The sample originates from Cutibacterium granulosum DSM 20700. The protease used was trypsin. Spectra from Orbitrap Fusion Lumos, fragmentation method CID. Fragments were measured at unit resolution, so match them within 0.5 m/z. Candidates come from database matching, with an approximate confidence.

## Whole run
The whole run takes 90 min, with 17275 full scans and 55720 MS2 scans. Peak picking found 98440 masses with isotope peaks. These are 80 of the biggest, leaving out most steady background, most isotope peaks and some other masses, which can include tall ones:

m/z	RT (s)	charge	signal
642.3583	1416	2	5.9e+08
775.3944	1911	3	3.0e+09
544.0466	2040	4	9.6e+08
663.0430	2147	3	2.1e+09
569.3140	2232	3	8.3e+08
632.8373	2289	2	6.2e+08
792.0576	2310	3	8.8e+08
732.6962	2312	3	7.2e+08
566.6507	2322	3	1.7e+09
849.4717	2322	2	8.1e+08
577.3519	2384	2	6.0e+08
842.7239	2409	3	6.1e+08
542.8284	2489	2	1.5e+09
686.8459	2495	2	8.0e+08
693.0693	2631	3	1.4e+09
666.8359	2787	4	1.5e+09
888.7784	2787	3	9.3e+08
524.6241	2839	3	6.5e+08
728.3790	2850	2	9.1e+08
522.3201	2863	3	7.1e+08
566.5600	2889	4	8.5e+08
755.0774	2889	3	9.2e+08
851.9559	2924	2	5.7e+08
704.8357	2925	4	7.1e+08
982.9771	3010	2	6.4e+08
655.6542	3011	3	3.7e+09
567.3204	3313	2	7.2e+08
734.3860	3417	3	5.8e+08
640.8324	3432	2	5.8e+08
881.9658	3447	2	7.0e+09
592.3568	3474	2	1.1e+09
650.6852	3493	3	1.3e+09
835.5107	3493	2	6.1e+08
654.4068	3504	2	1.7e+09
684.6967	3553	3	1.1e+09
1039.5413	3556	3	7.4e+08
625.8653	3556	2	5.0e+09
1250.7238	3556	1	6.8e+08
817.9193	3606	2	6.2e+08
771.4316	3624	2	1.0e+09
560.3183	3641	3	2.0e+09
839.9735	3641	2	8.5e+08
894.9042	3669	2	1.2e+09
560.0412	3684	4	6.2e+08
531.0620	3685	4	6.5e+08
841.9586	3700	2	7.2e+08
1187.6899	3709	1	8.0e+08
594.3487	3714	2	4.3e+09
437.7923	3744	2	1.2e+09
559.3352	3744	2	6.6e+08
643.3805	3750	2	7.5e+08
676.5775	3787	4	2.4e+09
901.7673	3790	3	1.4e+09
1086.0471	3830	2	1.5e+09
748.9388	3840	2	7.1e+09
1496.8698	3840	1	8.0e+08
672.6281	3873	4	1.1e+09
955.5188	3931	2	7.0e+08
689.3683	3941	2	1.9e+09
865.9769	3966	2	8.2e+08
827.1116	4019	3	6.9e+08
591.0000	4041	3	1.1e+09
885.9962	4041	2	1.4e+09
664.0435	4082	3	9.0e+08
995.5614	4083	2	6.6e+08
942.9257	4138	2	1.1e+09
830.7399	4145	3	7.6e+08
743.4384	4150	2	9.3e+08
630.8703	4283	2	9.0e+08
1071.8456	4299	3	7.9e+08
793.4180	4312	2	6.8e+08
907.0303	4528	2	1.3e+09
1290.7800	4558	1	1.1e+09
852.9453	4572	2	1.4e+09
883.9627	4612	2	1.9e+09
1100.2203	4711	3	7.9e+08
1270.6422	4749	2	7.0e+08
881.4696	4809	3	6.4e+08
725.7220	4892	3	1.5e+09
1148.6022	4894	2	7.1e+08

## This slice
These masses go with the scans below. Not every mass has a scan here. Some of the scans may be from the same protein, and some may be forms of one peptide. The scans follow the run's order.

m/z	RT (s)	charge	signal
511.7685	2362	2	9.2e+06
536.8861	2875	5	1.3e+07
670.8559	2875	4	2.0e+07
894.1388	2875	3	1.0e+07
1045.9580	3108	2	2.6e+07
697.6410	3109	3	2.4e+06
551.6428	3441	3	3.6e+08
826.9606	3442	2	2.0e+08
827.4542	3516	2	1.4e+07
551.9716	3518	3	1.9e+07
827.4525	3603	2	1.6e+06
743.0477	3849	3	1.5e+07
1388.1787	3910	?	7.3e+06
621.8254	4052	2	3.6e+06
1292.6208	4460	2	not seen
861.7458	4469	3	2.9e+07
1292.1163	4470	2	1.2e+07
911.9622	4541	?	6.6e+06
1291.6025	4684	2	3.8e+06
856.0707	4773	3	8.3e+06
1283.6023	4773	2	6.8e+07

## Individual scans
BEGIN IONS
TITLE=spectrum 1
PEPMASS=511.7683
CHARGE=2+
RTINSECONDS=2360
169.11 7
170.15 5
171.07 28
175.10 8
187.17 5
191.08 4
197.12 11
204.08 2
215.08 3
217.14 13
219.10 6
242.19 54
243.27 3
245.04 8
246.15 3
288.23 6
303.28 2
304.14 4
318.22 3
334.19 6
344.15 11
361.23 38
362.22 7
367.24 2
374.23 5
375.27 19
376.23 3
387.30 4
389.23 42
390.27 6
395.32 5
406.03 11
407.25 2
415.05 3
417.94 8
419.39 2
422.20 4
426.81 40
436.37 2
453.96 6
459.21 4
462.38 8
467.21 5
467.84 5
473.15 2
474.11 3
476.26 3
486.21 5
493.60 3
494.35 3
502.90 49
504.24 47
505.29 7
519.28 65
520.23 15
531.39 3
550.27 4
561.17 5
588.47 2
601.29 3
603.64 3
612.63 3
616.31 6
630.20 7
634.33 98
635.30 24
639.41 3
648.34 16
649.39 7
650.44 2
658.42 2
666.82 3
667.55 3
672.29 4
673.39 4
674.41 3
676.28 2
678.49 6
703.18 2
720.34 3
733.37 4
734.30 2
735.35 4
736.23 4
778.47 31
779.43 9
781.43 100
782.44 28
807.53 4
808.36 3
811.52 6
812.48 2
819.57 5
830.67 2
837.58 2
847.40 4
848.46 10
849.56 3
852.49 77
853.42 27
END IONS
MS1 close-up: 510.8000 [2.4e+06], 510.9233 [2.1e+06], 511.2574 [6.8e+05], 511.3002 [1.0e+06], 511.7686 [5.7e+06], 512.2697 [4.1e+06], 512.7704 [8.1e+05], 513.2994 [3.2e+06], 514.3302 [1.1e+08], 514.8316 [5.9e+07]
Top candidate: GLAFDGSSIR
Match confidence: 99%
Peaks accounted for: y1 175.10; y2 288.23; y3 375.27; y4 462.38; y5 519.28; y6 634.33; y7 781.43; y8 852.49; y8(2+) 426.81; b2 171.07; b3 242.19; b4 389.23; b5 504.24; b7 648.34; b8 735.35; b9 848.46; y6-18 616.31; y8-18(2+) 417.94; a4 361.23; precursor-18(2+) 502.90; y3 isotope 376.23; b4 isotope 390.27; b5 isotope 505.29; y5 isotope 520.23; y6 isotope 635.30; b7 isotope 649.39; y7 isotope 782.44; b9 isotope 849.56; y8 isotope 853.42

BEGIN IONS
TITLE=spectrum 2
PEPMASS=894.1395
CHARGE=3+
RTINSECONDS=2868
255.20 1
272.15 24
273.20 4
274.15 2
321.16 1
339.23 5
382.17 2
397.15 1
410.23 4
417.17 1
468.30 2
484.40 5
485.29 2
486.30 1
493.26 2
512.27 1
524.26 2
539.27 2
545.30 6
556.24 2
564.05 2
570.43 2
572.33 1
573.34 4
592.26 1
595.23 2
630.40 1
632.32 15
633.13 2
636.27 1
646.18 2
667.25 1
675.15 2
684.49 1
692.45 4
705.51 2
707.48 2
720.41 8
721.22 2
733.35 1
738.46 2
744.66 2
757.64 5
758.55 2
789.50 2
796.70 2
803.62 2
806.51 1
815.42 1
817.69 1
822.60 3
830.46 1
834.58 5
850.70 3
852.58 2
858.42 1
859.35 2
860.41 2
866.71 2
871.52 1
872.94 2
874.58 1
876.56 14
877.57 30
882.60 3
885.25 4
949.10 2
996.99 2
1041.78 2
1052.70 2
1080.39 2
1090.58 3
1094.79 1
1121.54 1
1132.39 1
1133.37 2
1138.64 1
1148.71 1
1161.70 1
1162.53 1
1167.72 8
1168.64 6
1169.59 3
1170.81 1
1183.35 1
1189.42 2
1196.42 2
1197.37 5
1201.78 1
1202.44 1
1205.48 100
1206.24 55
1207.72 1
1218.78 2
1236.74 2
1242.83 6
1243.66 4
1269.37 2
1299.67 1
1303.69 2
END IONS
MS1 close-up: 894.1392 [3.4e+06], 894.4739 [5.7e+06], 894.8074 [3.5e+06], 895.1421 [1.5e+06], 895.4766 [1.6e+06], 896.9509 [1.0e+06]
Top candidate: TLILNFNVHDPITREPYNRDPR
Match confidence: 90%
Peaks accounted for: y2 272.15; y10 1303.69; y12(2+) 757.64; b10 1167.72; b15(2+) 882.60; b20(2+) 1205.48; b10 isotope 1168.64

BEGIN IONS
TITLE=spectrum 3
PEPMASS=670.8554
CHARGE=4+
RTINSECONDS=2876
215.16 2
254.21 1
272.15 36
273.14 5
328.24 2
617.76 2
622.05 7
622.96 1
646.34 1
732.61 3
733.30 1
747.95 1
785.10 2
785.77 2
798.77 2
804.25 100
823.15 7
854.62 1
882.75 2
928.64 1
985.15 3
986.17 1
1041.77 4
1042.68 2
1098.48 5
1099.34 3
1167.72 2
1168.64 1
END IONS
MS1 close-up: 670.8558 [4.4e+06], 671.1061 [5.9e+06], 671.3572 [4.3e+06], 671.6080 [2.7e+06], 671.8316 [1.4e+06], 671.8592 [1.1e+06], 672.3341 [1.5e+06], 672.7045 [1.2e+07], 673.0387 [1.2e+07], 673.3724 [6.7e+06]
Top candidate: TLILNFNVHDPITREPYNRDPR
Match confidence: 90%
Peaks accounted for: y2 272.15; y20(3+) 823.15; b2 215.16; b3 328.24

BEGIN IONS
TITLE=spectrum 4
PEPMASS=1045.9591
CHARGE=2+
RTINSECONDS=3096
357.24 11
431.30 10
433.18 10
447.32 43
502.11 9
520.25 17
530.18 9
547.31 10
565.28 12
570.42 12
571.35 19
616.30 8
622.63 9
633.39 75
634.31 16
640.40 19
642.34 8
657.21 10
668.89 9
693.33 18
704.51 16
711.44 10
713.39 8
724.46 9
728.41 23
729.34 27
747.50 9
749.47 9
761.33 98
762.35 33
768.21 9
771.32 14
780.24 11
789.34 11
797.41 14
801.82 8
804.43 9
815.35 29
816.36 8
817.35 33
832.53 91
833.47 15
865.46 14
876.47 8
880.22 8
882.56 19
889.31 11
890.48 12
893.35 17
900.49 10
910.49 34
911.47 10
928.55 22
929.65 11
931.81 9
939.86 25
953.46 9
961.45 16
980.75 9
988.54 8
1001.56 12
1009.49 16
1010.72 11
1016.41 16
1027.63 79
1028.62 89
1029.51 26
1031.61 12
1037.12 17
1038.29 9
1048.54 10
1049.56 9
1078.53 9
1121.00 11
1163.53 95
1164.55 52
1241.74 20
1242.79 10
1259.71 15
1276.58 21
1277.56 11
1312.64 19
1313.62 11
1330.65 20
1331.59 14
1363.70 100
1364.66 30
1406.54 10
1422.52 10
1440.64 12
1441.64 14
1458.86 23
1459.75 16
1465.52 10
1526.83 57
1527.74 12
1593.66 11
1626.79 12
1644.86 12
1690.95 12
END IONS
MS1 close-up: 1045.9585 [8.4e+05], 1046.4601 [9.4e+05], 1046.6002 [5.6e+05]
Top candidate: ANESYYSIDSEAGAWNTGR
Match confidence: 99%
Peaks accounted for: y4 447.32; y5 633.39; y6 704.51; y7 761.33; y8 832.53; y9 961.45; y10 1048.54; y11 1163.53; y12 1276.58; y13 1363.70; y14 1526.83; y17(2+) 953.46; b5 565.28; b6 728.41; b7 815.35; b8 928.55; b12 1330.65; b14 1458.86; b15 1644.86; b5-18 547.31; b6-17 711.44; b7-18 797.41; b8-18 910.49; b12-18 1312.64; b14-18 1440.64; b14-17 1441.64; b15-18 1626.79; a8 900.49; b11 or y12-17 1259.71; precursor-18(2+) 1037.12; y5 isotope 634.31; y7 isotope 762.35; b7 isotope 816.36; y8 isotope 833.47; b8 isotope 929.65; y10 isotope 1049.56; y11 isotope 1164.55; y12 isotope 1277.56; b12 isotope 1331.59; y13 isotope 1364.66; b14 isotope 1459.75; y14 isotope 1527.74

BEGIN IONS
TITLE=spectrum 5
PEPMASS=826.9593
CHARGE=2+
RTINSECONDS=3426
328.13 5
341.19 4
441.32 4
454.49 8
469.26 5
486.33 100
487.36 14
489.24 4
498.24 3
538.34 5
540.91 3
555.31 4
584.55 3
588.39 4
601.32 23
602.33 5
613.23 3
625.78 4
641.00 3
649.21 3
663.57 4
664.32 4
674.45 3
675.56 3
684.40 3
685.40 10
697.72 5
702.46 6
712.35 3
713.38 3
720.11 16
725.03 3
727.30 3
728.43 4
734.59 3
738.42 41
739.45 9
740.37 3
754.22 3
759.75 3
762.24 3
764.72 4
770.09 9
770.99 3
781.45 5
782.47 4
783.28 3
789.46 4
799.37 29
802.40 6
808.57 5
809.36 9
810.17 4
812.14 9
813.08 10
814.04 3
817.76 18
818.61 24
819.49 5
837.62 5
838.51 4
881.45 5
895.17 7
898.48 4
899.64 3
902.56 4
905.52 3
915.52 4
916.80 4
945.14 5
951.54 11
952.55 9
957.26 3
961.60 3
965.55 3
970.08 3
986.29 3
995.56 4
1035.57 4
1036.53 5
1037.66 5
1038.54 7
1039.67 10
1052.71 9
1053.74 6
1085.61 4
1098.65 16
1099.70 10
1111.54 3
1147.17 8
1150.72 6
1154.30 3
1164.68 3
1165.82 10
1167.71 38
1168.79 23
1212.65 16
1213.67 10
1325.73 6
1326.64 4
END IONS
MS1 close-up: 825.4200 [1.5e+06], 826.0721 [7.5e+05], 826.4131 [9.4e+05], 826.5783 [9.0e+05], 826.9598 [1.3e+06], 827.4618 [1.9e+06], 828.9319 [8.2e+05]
Top candidate: TLILNFNVHDPITR
Match confidence: 99%
Peaks accounted for: y4 486.33; y5 601.32; y6 738.42; y8 951.54; y9 1098.65; y10 1212.65; y11 1325.73; y12(2+) 720.11; b4 441.32; b5 555.31; b6 702.46; b8 915.52; b9 1052.71; b10 1167.71; b5-17 538.34; b6-18 684.40; b6-17 685.40; b7-17 799.37; b8-17 898.48; b9-17 1035.57; b10-17 1150.72; a6 674.45; precursor-18(2+) 817.76; y4 isotope 487.36; y5 isotope 602.33; y6 isotope 739.45; b8-17 isotope 899.64; b9 isotope 1053.74; y9 isotope 1099.70; b10 isotope 1168.79; y10 isotope 1213.67; y11 isotope 1326.64

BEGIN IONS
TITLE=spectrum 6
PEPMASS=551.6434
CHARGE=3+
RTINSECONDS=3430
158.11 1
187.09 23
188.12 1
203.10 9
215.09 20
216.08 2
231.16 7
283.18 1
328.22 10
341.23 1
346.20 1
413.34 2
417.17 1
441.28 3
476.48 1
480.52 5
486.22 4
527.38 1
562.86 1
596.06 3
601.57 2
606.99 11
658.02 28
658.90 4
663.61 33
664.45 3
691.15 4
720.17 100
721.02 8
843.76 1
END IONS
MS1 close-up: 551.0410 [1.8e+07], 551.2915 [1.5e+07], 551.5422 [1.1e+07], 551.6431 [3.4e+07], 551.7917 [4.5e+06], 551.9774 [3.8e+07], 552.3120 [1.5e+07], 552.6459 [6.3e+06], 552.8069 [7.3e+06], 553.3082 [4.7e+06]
The same neutral mass as scan 5, at another charge and at about the same time. Recurring here: that scan's b4, y4 and y12(2+).
Top candidate: TLILNFNVHDPITR
Match confidence: 90%
Peaks accounted for: y4 486.22; y10(2+) 606.99; y11(2+) 663.61; y12(2+) 720.17; y12(3+) 480.52; b2 215.09; b3 328.22; b4 441.28; a2 187.09

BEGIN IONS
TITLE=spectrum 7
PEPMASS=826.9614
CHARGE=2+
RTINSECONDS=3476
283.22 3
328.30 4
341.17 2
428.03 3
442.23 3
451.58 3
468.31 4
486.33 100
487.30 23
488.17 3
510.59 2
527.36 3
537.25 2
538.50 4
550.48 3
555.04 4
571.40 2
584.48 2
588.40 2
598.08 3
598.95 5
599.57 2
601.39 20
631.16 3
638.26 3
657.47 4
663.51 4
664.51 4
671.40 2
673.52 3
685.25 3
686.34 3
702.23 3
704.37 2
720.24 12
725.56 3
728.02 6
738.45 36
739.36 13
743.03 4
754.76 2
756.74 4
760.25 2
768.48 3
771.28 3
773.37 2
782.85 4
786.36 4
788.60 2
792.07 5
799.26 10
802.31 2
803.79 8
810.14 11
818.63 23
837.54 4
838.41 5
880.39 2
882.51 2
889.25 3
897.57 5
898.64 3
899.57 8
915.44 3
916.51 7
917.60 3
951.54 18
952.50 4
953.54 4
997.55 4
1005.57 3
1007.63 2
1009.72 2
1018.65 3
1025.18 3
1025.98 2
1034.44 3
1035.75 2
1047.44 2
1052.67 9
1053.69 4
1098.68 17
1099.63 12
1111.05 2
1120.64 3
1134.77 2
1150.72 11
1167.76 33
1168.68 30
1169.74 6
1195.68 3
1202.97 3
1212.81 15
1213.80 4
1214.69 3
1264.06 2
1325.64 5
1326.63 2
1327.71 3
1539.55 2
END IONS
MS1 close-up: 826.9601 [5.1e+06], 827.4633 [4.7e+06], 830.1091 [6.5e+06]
Same neutral mass as scan 6, in a different charge state. Recurring here: that scan's b3, y4 and y12(2+).
Top candidate: TLILNFNVHDPITR
Match confidence: 99%
Peaks accounted for: y4 486.33; y5 601.39; y6 738.45; y7 837.54; y8 951.54; y9 1098.68; y10 1212.81; y12(2+) 720.24; b3 328.30; b9 1052.67; b10 1167.76; y4-18 468.31; y10-17 1195.68; b5-17 538.50; b8-18 897.57; b10-17 1150.72; a5 527.36; y4 isotope 487.30; y6 isotope 739.36; y8 isotope 952.50; b9 isotope 1053.69; y9 isotope 1099.63; b10 isotope 1168.68; y10 isotope 1213.80

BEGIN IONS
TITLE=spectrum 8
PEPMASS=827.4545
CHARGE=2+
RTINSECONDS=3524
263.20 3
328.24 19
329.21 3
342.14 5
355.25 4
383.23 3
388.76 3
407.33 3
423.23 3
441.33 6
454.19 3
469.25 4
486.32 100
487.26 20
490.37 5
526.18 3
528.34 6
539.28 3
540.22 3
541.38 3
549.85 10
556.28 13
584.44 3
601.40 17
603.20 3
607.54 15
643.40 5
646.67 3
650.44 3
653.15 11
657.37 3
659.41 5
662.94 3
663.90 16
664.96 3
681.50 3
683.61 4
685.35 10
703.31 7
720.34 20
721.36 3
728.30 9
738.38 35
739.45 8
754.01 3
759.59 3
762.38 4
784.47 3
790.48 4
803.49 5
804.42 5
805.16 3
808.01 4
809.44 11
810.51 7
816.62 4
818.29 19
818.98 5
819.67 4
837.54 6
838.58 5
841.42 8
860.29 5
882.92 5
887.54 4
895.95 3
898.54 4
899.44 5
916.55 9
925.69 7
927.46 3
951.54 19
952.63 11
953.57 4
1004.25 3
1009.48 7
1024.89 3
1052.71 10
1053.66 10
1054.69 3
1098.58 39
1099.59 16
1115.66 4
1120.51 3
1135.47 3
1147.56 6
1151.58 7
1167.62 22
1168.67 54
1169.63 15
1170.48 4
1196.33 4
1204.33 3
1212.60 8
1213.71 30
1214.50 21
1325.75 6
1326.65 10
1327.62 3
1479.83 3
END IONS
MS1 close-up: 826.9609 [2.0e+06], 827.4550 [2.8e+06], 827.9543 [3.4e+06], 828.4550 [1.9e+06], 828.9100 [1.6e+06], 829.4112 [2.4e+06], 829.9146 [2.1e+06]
Relative to scan 6, the neutral mass is about 0.99 Da heavier. Recurring here: that scan's b3, b4, y4 and y11(2+).
Top candidate: TLILN(+0.98)FNVHDPITR
Match confidence: 99%
Peaks accounted for: y4 486.32; y5 601.40; y6 738.38; y7 837.54; y8 951.54; y9 1098.58; y9(2+) 549.85; y10 1213.71; y10(2+) 607.54; y11 1326.65; y11(2+) 663.90; b3 328.24; b4 441.33; b5 556.28; b8 916.55; b9 1053.66; b10 1168.67; b13 1479.83; y4-17 469.25; b4-18 423.23; b5-17 539.28; b6-18 685.35; b8-18 898.54; b8-17 899.44; b10-17 1151.58; a5 528.34; y12(2+) or y6-18 720.34; precursor-18(2+) 818.29; y4 isotope 487.26; y6 isotope 739.45; y8 isotope 952.63; b9 isotope 1054.69; y9 isotope 1099.59; b10 isotope 1169.63; y11 isotope 1327.62

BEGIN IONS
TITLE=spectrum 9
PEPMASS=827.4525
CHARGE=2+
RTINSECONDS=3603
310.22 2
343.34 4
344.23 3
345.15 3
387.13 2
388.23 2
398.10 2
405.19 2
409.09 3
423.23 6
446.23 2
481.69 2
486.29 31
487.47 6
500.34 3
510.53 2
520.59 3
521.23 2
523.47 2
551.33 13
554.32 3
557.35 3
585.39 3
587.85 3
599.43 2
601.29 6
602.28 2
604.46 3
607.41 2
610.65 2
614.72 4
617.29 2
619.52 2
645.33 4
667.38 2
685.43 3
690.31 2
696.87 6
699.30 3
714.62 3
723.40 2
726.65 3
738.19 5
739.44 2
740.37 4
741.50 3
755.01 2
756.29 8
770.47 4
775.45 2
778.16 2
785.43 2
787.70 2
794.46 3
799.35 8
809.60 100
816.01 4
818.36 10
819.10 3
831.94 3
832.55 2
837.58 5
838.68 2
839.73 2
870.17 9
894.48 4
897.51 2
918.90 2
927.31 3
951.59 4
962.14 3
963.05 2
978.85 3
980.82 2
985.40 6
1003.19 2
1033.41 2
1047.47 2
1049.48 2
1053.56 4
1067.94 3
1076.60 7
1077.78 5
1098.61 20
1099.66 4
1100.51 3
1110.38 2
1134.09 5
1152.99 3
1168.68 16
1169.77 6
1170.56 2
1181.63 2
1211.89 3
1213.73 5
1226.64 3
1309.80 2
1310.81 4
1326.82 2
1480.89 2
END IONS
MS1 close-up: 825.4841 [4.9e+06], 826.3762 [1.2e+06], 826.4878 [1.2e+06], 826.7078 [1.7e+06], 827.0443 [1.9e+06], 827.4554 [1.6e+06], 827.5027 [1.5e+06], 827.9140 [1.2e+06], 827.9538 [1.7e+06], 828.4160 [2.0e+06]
The same precursor as scan 8. The peaks in common include scan 8's b10, y4, y5, y7, y8, y9, y10 and y11.
Top candidate: TLILN(+0.98)FNVHDPITR
Match confidence: 90%
Runners-up: TLILNFN(+0.98)VHDPITR (confidence 5%)
Fragments explained for the first candidate: y4 486.29; y5 601.29; y7 837.58; y8 951.59; y9 1098.61; y10 1213.73; y11 1326.82; b9 1053.56; b10 1168.68; b3-18 310.22; b6-18 685.43; precursor-18(2+) 818.36; y4 isotope 487.47; y5 isotope 602.28; y7 isotope 838.68; y9 isotope 1099.66; b10 isotope 1169.77

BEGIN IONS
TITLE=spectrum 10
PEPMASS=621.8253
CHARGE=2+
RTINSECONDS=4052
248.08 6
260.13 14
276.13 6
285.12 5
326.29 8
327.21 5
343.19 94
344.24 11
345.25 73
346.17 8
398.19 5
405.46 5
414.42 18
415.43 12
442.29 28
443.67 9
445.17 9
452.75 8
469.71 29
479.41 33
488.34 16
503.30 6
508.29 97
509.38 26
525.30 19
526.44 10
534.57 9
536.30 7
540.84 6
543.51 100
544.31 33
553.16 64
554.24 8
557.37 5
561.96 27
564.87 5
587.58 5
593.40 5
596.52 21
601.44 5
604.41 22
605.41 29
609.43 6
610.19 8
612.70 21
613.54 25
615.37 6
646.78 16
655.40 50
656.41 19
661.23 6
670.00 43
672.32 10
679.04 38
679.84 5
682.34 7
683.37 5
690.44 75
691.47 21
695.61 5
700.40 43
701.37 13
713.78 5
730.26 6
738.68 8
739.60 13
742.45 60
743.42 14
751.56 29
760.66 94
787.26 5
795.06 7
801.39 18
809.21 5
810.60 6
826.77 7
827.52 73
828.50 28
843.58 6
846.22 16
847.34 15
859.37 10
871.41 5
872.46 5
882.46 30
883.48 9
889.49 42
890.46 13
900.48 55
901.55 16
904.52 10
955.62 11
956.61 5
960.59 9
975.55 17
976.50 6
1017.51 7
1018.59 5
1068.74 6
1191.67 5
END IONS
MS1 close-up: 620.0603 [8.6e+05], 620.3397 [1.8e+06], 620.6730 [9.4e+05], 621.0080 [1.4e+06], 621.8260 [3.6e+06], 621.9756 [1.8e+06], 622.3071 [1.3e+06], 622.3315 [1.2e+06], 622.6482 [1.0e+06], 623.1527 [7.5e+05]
Top candidate: GVMQHFTVPAR
Match confidence: 99%
Peaks accounted for: y3 343.19; y4 442.29; y5 543.51; y6 690.44; y7 827.52; y7(2+) 414.42; y8 955.62; y10(2+) 593.40; b5 553.16; b6 700.40; b7 801.39; b8 900.48; y3-17 326.29; b4-18 398.19; b5-17 536.30; b6-18 682.34; b8-18 882.46; a3 260.13; a8 872.46; a5 or y5-18 525.30; y5 isotope 544.31; b5 isotope 554.24; y6 isotope 691.47; b6 isotope 701.37; y7 isotope 828.50; b8 isotope 901.55; y8 isotope 956.61

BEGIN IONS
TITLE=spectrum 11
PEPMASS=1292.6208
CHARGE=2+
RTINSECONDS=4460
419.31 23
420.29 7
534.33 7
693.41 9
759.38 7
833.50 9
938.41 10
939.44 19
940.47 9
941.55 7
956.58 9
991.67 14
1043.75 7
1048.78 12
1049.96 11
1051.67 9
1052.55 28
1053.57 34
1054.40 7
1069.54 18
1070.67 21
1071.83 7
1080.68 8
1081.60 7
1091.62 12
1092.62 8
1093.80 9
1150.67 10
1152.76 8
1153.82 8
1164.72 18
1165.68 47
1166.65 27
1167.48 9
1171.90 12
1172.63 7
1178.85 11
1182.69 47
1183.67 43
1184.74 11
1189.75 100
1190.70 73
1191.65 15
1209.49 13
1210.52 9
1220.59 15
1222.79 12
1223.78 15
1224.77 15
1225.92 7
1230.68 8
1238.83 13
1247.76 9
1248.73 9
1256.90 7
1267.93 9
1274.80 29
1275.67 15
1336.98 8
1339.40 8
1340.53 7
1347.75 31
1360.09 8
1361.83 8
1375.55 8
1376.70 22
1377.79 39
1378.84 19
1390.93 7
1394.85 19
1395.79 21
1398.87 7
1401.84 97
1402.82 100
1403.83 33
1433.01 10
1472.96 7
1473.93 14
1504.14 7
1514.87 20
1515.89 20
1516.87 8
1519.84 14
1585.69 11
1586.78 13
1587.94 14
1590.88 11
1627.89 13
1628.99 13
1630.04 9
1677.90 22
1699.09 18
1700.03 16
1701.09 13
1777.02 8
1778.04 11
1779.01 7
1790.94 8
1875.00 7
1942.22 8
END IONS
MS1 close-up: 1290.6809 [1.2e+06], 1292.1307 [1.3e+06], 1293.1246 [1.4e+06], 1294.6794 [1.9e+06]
Top candidate: QIHESDMDLLPDPSTAWIDPFR with an M+1 precursor
Match confidence: 90%
Peaks accounted for: y3 419.31; y4 534.33; y6 833.50; y10 1189.75; y12 1401.84; y13 1514.87; y14 1627.89; y20(2+) 1171.90; b8 956.58; b9 1069.54; b10 1182.69; b12 1394.85; y10-17 1172.63; b6-17 693.41; b8-18 938.41; b8-17 939.44; b9-18 1051.67; b9-17 1052.55; b10-18 1164.72; b10-17 1165.68; b12-18 1376.70; b12-17 1377.79; y3 isotope 420.29; b8-17 isotope 940.47; b10-17 isotope 1166.65; b10 isotope 1183.67; y10 isotope 1190.70; b12-17 isotope 1378.84; b12 isotope 1395.79; y12 isotope 1402.82; y13 isotope 1515.89; y14 isotope 1628.99

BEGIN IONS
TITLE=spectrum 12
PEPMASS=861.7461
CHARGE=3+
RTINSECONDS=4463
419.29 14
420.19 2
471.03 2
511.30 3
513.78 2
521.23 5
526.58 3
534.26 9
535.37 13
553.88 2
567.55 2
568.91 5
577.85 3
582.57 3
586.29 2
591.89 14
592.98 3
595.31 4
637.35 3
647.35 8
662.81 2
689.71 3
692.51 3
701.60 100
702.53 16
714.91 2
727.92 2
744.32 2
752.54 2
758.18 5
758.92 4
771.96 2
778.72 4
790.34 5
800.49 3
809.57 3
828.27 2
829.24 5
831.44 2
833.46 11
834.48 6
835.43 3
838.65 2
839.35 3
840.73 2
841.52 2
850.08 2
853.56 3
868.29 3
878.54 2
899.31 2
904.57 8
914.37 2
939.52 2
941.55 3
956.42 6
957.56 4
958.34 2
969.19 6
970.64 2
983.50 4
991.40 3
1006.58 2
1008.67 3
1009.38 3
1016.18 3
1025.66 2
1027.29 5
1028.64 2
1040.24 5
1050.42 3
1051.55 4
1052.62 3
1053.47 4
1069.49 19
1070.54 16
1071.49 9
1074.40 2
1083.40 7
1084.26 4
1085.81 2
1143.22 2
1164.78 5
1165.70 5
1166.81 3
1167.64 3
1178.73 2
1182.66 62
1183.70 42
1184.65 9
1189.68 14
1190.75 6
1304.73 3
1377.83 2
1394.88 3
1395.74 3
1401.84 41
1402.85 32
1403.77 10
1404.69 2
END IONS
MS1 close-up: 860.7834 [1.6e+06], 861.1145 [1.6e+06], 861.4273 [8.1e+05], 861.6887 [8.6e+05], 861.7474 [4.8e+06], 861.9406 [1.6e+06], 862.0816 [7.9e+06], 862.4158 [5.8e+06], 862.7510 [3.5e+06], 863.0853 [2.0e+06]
Top candidate: QIHESDMDLLPDPSTAWIDPFR
Match confidence: 99%
Peaks accounted for: y3 419.29; y4 534.26; y5 647.35; y6 833.46; y7 904.57; y10 1189.68; y11 1304.73; y12 1401.84; y12(2+) 701.60; b5 595.31; b8 956.42; b9 1069.49; b9(2+) 535.37; b10 1182.66; b10(2+) 591.89; y3 isotope 420.19; y6 isotope 834.48; b8 isotope 957.56; b10 isotope 1183.70; y10 isotope 1190.75; y12 isotope 1402.85

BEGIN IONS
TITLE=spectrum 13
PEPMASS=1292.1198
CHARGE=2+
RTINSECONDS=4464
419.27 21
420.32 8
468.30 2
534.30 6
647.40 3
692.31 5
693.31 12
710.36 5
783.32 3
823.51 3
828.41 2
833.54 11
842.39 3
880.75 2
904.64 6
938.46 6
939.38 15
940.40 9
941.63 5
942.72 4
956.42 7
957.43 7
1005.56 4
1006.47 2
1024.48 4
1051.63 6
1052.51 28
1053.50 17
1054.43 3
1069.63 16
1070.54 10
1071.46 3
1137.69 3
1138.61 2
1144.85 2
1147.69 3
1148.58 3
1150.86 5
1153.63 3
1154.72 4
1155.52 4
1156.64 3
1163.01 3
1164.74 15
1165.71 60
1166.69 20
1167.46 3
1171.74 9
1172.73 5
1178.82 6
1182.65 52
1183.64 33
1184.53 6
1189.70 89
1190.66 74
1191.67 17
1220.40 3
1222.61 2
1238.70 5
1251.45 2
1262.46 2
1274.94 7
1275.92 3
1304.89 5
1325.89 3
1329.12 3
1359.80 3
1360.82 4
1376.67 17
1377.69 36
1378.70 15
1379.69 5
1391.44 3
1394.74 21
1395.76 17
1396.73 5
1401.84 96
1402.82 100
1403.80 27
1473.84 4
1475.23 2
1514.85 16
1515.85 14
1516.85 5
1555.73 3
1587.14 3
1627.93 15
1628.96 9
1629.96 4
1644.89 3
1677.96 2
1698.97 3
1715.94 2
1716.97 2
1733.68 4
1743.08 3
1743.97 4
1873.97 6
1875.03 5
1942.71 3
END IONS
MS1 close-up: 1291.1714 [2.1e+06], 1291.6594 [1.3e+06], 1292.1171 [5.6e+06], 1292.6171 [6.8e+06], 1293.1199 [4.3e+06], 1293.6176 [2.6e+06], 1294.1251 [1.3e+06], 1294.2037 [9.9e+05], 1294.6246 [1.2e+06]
The same neutral mass as scan 12, at another charge and at about the same time. Recurring here: that scan's b10, y3, y4, y5, y6, y7, y10 and y12.
Top candidate: QIHESDMDLLPDPSTAWIDPFR
Match confidence: 99%
Peaks accounted for: y3 419.27; y4 534.30; y5 647.40; y6 833.54; y7 904.64; y8 1005.56; y10 1189.70; y12 1401.84; y13 1514.85; y14 1627.93; y15 1743.08; y16 1873.97; b6 710.36; b8 956.42; b9 1069.63; b10 1182.65; b12 1394.74; b6-18 692.31; b6-17 693.31; b7-18 823.51; b8-18 938.46; b8-17 939.38; b9-18 1051.63; b9-17 1052.51; b10-18 1164.74; b10-17 1165.71; b12-18 1376.67; b12-17 1377.69; b13-18 1473.84; a10 1154.72; y20(2+) or y10-18 1171.74; b8-17 isotope 940.40; y8 isotope 1006.47; b9-17 isotope 1053.50; b9 isotope 1070.54; b10-17 isotope 1166.69; b10 isotope 1183.64; y10 isotope 1190.66; b12-17 isotope 1378.70; b12 isotope 1395.76; y12 isotope 1402.82; y13 isotope 1515.85; y14 isotope 1628.96; y15 isotope 1743.97; y16 isotope 1875.03

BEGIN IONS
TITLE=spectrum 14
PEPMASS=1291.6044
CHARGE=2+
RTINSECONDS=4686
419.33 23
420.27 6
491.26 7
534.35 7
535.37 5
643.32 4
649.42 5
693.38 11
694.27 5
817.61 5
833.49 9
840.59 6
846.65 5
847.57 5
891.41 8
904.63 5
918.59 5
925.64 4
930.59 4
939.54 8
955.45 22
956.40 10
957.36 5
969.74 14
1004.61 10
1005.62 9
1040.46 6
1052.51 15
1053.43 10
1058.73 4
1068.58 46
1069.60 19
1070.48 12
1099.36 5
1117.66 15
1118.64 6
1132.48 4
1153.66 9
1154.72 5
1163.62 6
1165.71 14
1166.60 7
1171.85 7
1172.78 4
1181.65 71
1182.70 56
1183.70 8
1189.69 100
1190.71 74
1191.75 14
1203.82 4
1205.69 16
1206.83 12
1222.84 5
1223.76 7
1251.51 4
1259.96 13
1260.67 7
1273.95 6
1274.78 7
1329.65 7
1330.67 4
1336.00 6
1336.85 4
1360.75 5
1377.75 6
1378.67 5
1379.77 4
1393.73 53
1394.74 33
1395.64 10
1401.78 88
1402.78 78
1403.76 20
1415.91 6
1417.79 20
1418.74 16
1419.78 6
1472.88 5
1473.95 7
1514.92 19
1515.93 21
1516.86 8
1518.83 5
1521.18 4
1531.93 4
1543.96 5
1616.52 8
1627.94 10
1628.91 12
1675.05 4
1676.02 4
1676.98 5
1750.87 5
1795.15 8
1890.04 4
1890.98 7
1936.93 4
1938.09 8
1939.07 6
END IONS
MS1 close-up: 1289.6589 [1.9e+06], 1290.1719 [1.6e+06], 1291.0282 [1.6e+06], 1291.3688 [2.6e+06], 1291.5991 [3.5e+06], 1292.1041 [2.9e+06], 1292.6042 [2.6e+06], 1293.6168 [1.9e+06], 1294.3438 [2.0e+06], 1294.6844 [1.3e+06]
Against scan 12, this peptide measures about 1.02 Da lighter. The peaks in common include that scan's y3, y4, y6, y7, y10 and y12.
Top candidate: (-17.03)-QIHESDM(+15.99)DLLPDPSTAWIDPFR
Match confidence: 99%
Peaks accounted for: y3 419.33; y4 534.35; y6 833.49; y7 904.63; y8 1005.62; y10 1189.69; y12 1401.78; y13 1514.92; y14 1627.94; y16 1890.04; b4 491.26; b6 693.38; b8 955.45; b9 1068.58; b10 1181.65; b12 1393.73; b10-18 1163.62; b11-18 1260.67; b13-18 1472.88; a9 1040.46; a10 1153.66; y3 isotope 420.27; b6 isotope 694.27; b8 isotope 956.40; b9 isotope 1069.60; b10 isotope 1182.70; y10 isotope 1190.71; b12 isotope 1394.74; y12 isotope 1402.78; y13 isotope 1515.93; y14 isotope 1628.91

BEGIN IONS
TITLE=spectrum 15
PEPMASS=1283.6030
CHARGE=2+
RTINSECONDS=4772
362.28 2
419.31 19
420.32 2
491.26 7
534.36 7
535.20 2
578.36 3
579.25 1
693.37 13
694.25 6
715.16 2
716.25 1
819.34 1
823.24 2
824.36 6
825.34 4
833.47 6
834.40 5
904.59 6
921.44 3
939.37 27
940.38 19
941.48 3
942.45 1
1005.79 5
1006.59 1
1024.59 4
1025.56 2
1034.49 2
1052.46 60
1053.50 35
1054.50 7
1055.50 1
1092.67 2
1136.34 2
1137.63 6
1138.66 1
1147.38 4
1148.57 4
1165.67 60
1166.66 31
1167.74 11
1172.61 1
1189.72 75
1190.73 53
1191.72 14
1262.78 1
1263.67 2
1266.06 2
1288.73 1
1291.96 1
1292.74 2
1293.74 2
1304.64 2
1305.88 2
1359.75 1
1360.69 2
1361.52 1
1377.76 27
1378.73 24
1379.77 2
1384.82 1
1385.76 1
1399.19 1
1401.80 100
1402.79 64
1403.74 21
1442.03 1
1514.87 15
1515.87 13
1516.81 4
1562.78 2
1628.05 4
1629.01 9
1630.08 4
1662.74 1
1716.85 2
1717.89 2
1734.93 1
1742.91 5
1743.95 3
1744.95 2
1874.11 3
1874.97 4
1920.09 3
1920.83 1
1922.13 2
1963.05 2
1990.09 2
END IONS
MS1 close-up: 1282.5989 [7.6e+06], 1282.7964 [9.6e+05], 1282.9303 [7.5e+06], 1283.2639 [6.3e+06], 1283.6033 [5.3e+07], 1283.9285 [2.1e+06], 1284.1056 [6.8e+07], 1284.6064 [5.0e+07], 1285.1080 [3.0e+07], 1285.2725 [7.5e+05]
Relative to scan 14, the neutral mass is about 16.00 Da lighter. Recurring here: scan 14's y4, y6, y7, y8, y10, y12, y13 and y14. Moved by the same mass: scan 14's b8 to 939.37, b9 to 1052.46, b10 to 1165.67, b12 to 1377.76, y16 to 1874.11.
Top candidate: (-17.03)-QIHESDMDLLPDPSTAWIDPFR
Match confidence: 99%
Peaks accounted for: y3 419.31; y4 534.36; y6 833.47; y7 904.59; y8 1005.79; y9 1092.67; y10 1189.72; y11 1304.64; y12 1401.80; y13 1514.87; y14 1628.05; y15 1742.91; y16 1874.11; b3 362.28; b4 491.26; b5 578.36; b6 693.37; b7 824.36; b8 939.37; b9 1052.46; b10 1165.67; b12 1377.76; b17 1920.09; b8-18 921.44; b12-17 1360.69; b16-17 1716.85; a9 1024.59; a10 1137.63; y3 isotope 420.32; y4 isotope 535.20; b5 isotope 579.25; b6 isotope 694.25; b7 isotope 825.34; b8 isotope 940.38; b9 isotope 1053.50; b10 isotope 1166.66; y10 isotope 1190.73; b12-17 isotope 1361.52; b12 isotope 1378.73; y12 isotope 1402.79; y13 isotope 1515.87; b16-17 isotope 1717.89; y15 isotope 1743.95; y16 isotope 1874.97

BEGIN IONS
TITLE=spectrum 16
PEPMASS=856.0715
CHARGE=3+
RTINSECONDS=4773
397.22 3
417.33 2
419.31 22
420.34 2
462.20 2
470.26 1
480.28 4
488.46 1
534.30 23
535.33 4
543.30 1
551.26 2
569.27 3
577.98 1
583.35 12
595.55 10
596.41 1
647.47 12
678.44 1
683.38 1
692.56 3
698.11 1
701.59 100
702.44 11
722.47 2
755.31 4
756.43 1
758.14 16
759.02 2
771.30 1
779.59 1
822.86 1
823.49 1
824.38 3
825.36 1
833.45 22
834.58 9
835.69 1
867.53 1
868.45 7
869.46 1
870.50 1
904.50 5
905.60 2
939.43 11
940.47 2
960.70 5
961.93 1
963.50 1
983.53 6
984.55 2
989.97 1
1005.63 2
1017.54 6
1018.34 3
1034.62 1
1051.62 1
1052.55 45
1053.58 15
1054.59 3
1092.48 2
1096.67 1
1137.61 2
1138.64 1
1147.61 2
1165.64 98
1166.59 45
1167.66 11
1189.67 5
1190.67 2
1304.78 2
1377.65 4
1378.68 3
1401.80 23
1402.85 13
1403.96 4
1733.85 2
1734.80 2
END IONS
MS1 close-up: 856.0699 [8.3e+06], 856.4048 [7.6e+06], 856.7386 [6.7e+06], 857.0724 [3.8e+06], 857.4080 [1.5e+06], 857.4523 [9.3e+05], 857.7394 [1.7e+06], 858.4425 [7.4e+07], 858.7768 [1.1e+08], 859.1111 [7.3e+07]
The same neutral mass as scan 15, at another charge and at about the same time. The peaks in common include scan 15's b12, y3, y4, y6, y7, y10, y11 and y12.
Top candidate: (-17.03)-QIHESDMDLLPDPSTAWIDPFR
Match confidence: 99%
Peaks accounted for: y3 419.31; y4 534.30; y5 647.47; y6 833.45; y7 904.50; y10 1189.67; y10(2+) 595.55; y11 1304.78; y12 1401.80; y12(2+) 701.59; y13(2+) 758.14; b7 824.38; b8 939.43; b9 1052.55; b10 1165.64; b10(2+) 583.35; b12 1377.65; b16 1733.85; b17(2+) 960.70; y12-18(2+) 692.56; b10-18 1147.61; a10 1137.61; y3 isotope 420.34; y4 isotope 535.33; b7 isotope 825.36; y6 isotope 834.58; y7 isotope 905.60; b8 isotope 940.47; b9 isotope 1053.58; b10 isotope 1166.59; y10 isotope 1190.67; b12 isotope 1378.68; y12 isotope 1402.85; b16 isotope 1734.80

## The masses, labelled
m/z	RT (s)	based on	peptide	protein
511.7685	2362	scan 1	GLAFDGSSIR	Glutamine synthetase (U1F9V5)
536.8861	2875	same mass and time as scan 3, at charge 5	TLILNFNVHDPITREPYNRDPR	Glutamine synthetase (U1F9V5)
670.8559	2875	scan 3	TLILNFNVHDPITREPYNRDPR	Glutamine synthetase (U1F9V5)
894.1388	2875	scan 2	TLILNFNVHDPITREPYNRDPR	Glutamine synthetase (U1F9V5)
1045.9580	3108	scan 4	ANESYYSIDSEAGAWNTGR	Glutamine synthetase (U1F9V5)
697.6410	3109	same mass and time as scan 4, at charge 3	ANESYYSIDSEAGAWNTGR	Glutamine synthetase (U1F9V5)
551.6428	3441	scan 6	TLILNFNVHDPITR	Glutamine synthetase (U1F9V5)
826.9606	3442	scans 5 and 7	TLILNFNVHDPITR	Glutamine synthetase (U1F9V5)
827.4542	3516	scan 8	TLILN(+0.98)FNVHDPITR	Glutamine synthetase (U1F9V5)
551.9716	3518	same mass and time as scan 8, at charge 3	TLILN(+0.98)FNVHDPITR	Glutamine synthetase (U1F9V5)
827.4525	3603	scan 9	TLILN(+0.98)FNVHDPITR (site uncertain)	Glutamine synthetase (U1F9V5)
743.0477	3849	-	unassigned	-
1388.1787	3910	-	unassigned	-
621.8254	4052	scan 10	GVMQHFTVPAR	Glutamine synthetase (U1F9V5)
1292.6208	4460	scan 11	QIHESDMDLLPDPSTAWIDPFR with an M+1 precursor	Glutamine synthetase (U1F9V5)
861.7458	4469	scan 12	QIHESDMDLLPDPSTAWIDPFR	Glutamine synthetase (U1F9V5)
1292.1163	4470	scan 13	QIHESDMDLLPDPSTAWIDPFR	Glutamine synthetase (U1F9V5)
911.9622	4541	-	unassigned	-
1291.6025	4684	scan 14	(-17.03)-QIHESDM(+15.99)DLLPDPSTAWIDPFR	Glutamine synthetase (U1F9V5)
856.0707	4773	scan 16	(-17.03)-QIHESDMDLLPDPSTAWIDPFR	Glutamine synthetase (U1F9V5)
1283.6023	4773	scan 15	(-17.03)-QIHESDMDLLPDPSTAWIDPFR	Glutamine synthetase (U1F9V5)

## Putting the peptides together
- Scans 1, 2, 3, 4, 5, 6, 7, 8, 9, 10, 11, 12, 13, 14, 15 and 16: 6 peptides of Glutamine synthetase (H641_07422, U1F9V5). These scans cover residues 29-39, 49-58, 62-83, 87-108 and 147-165 of its 473 residues.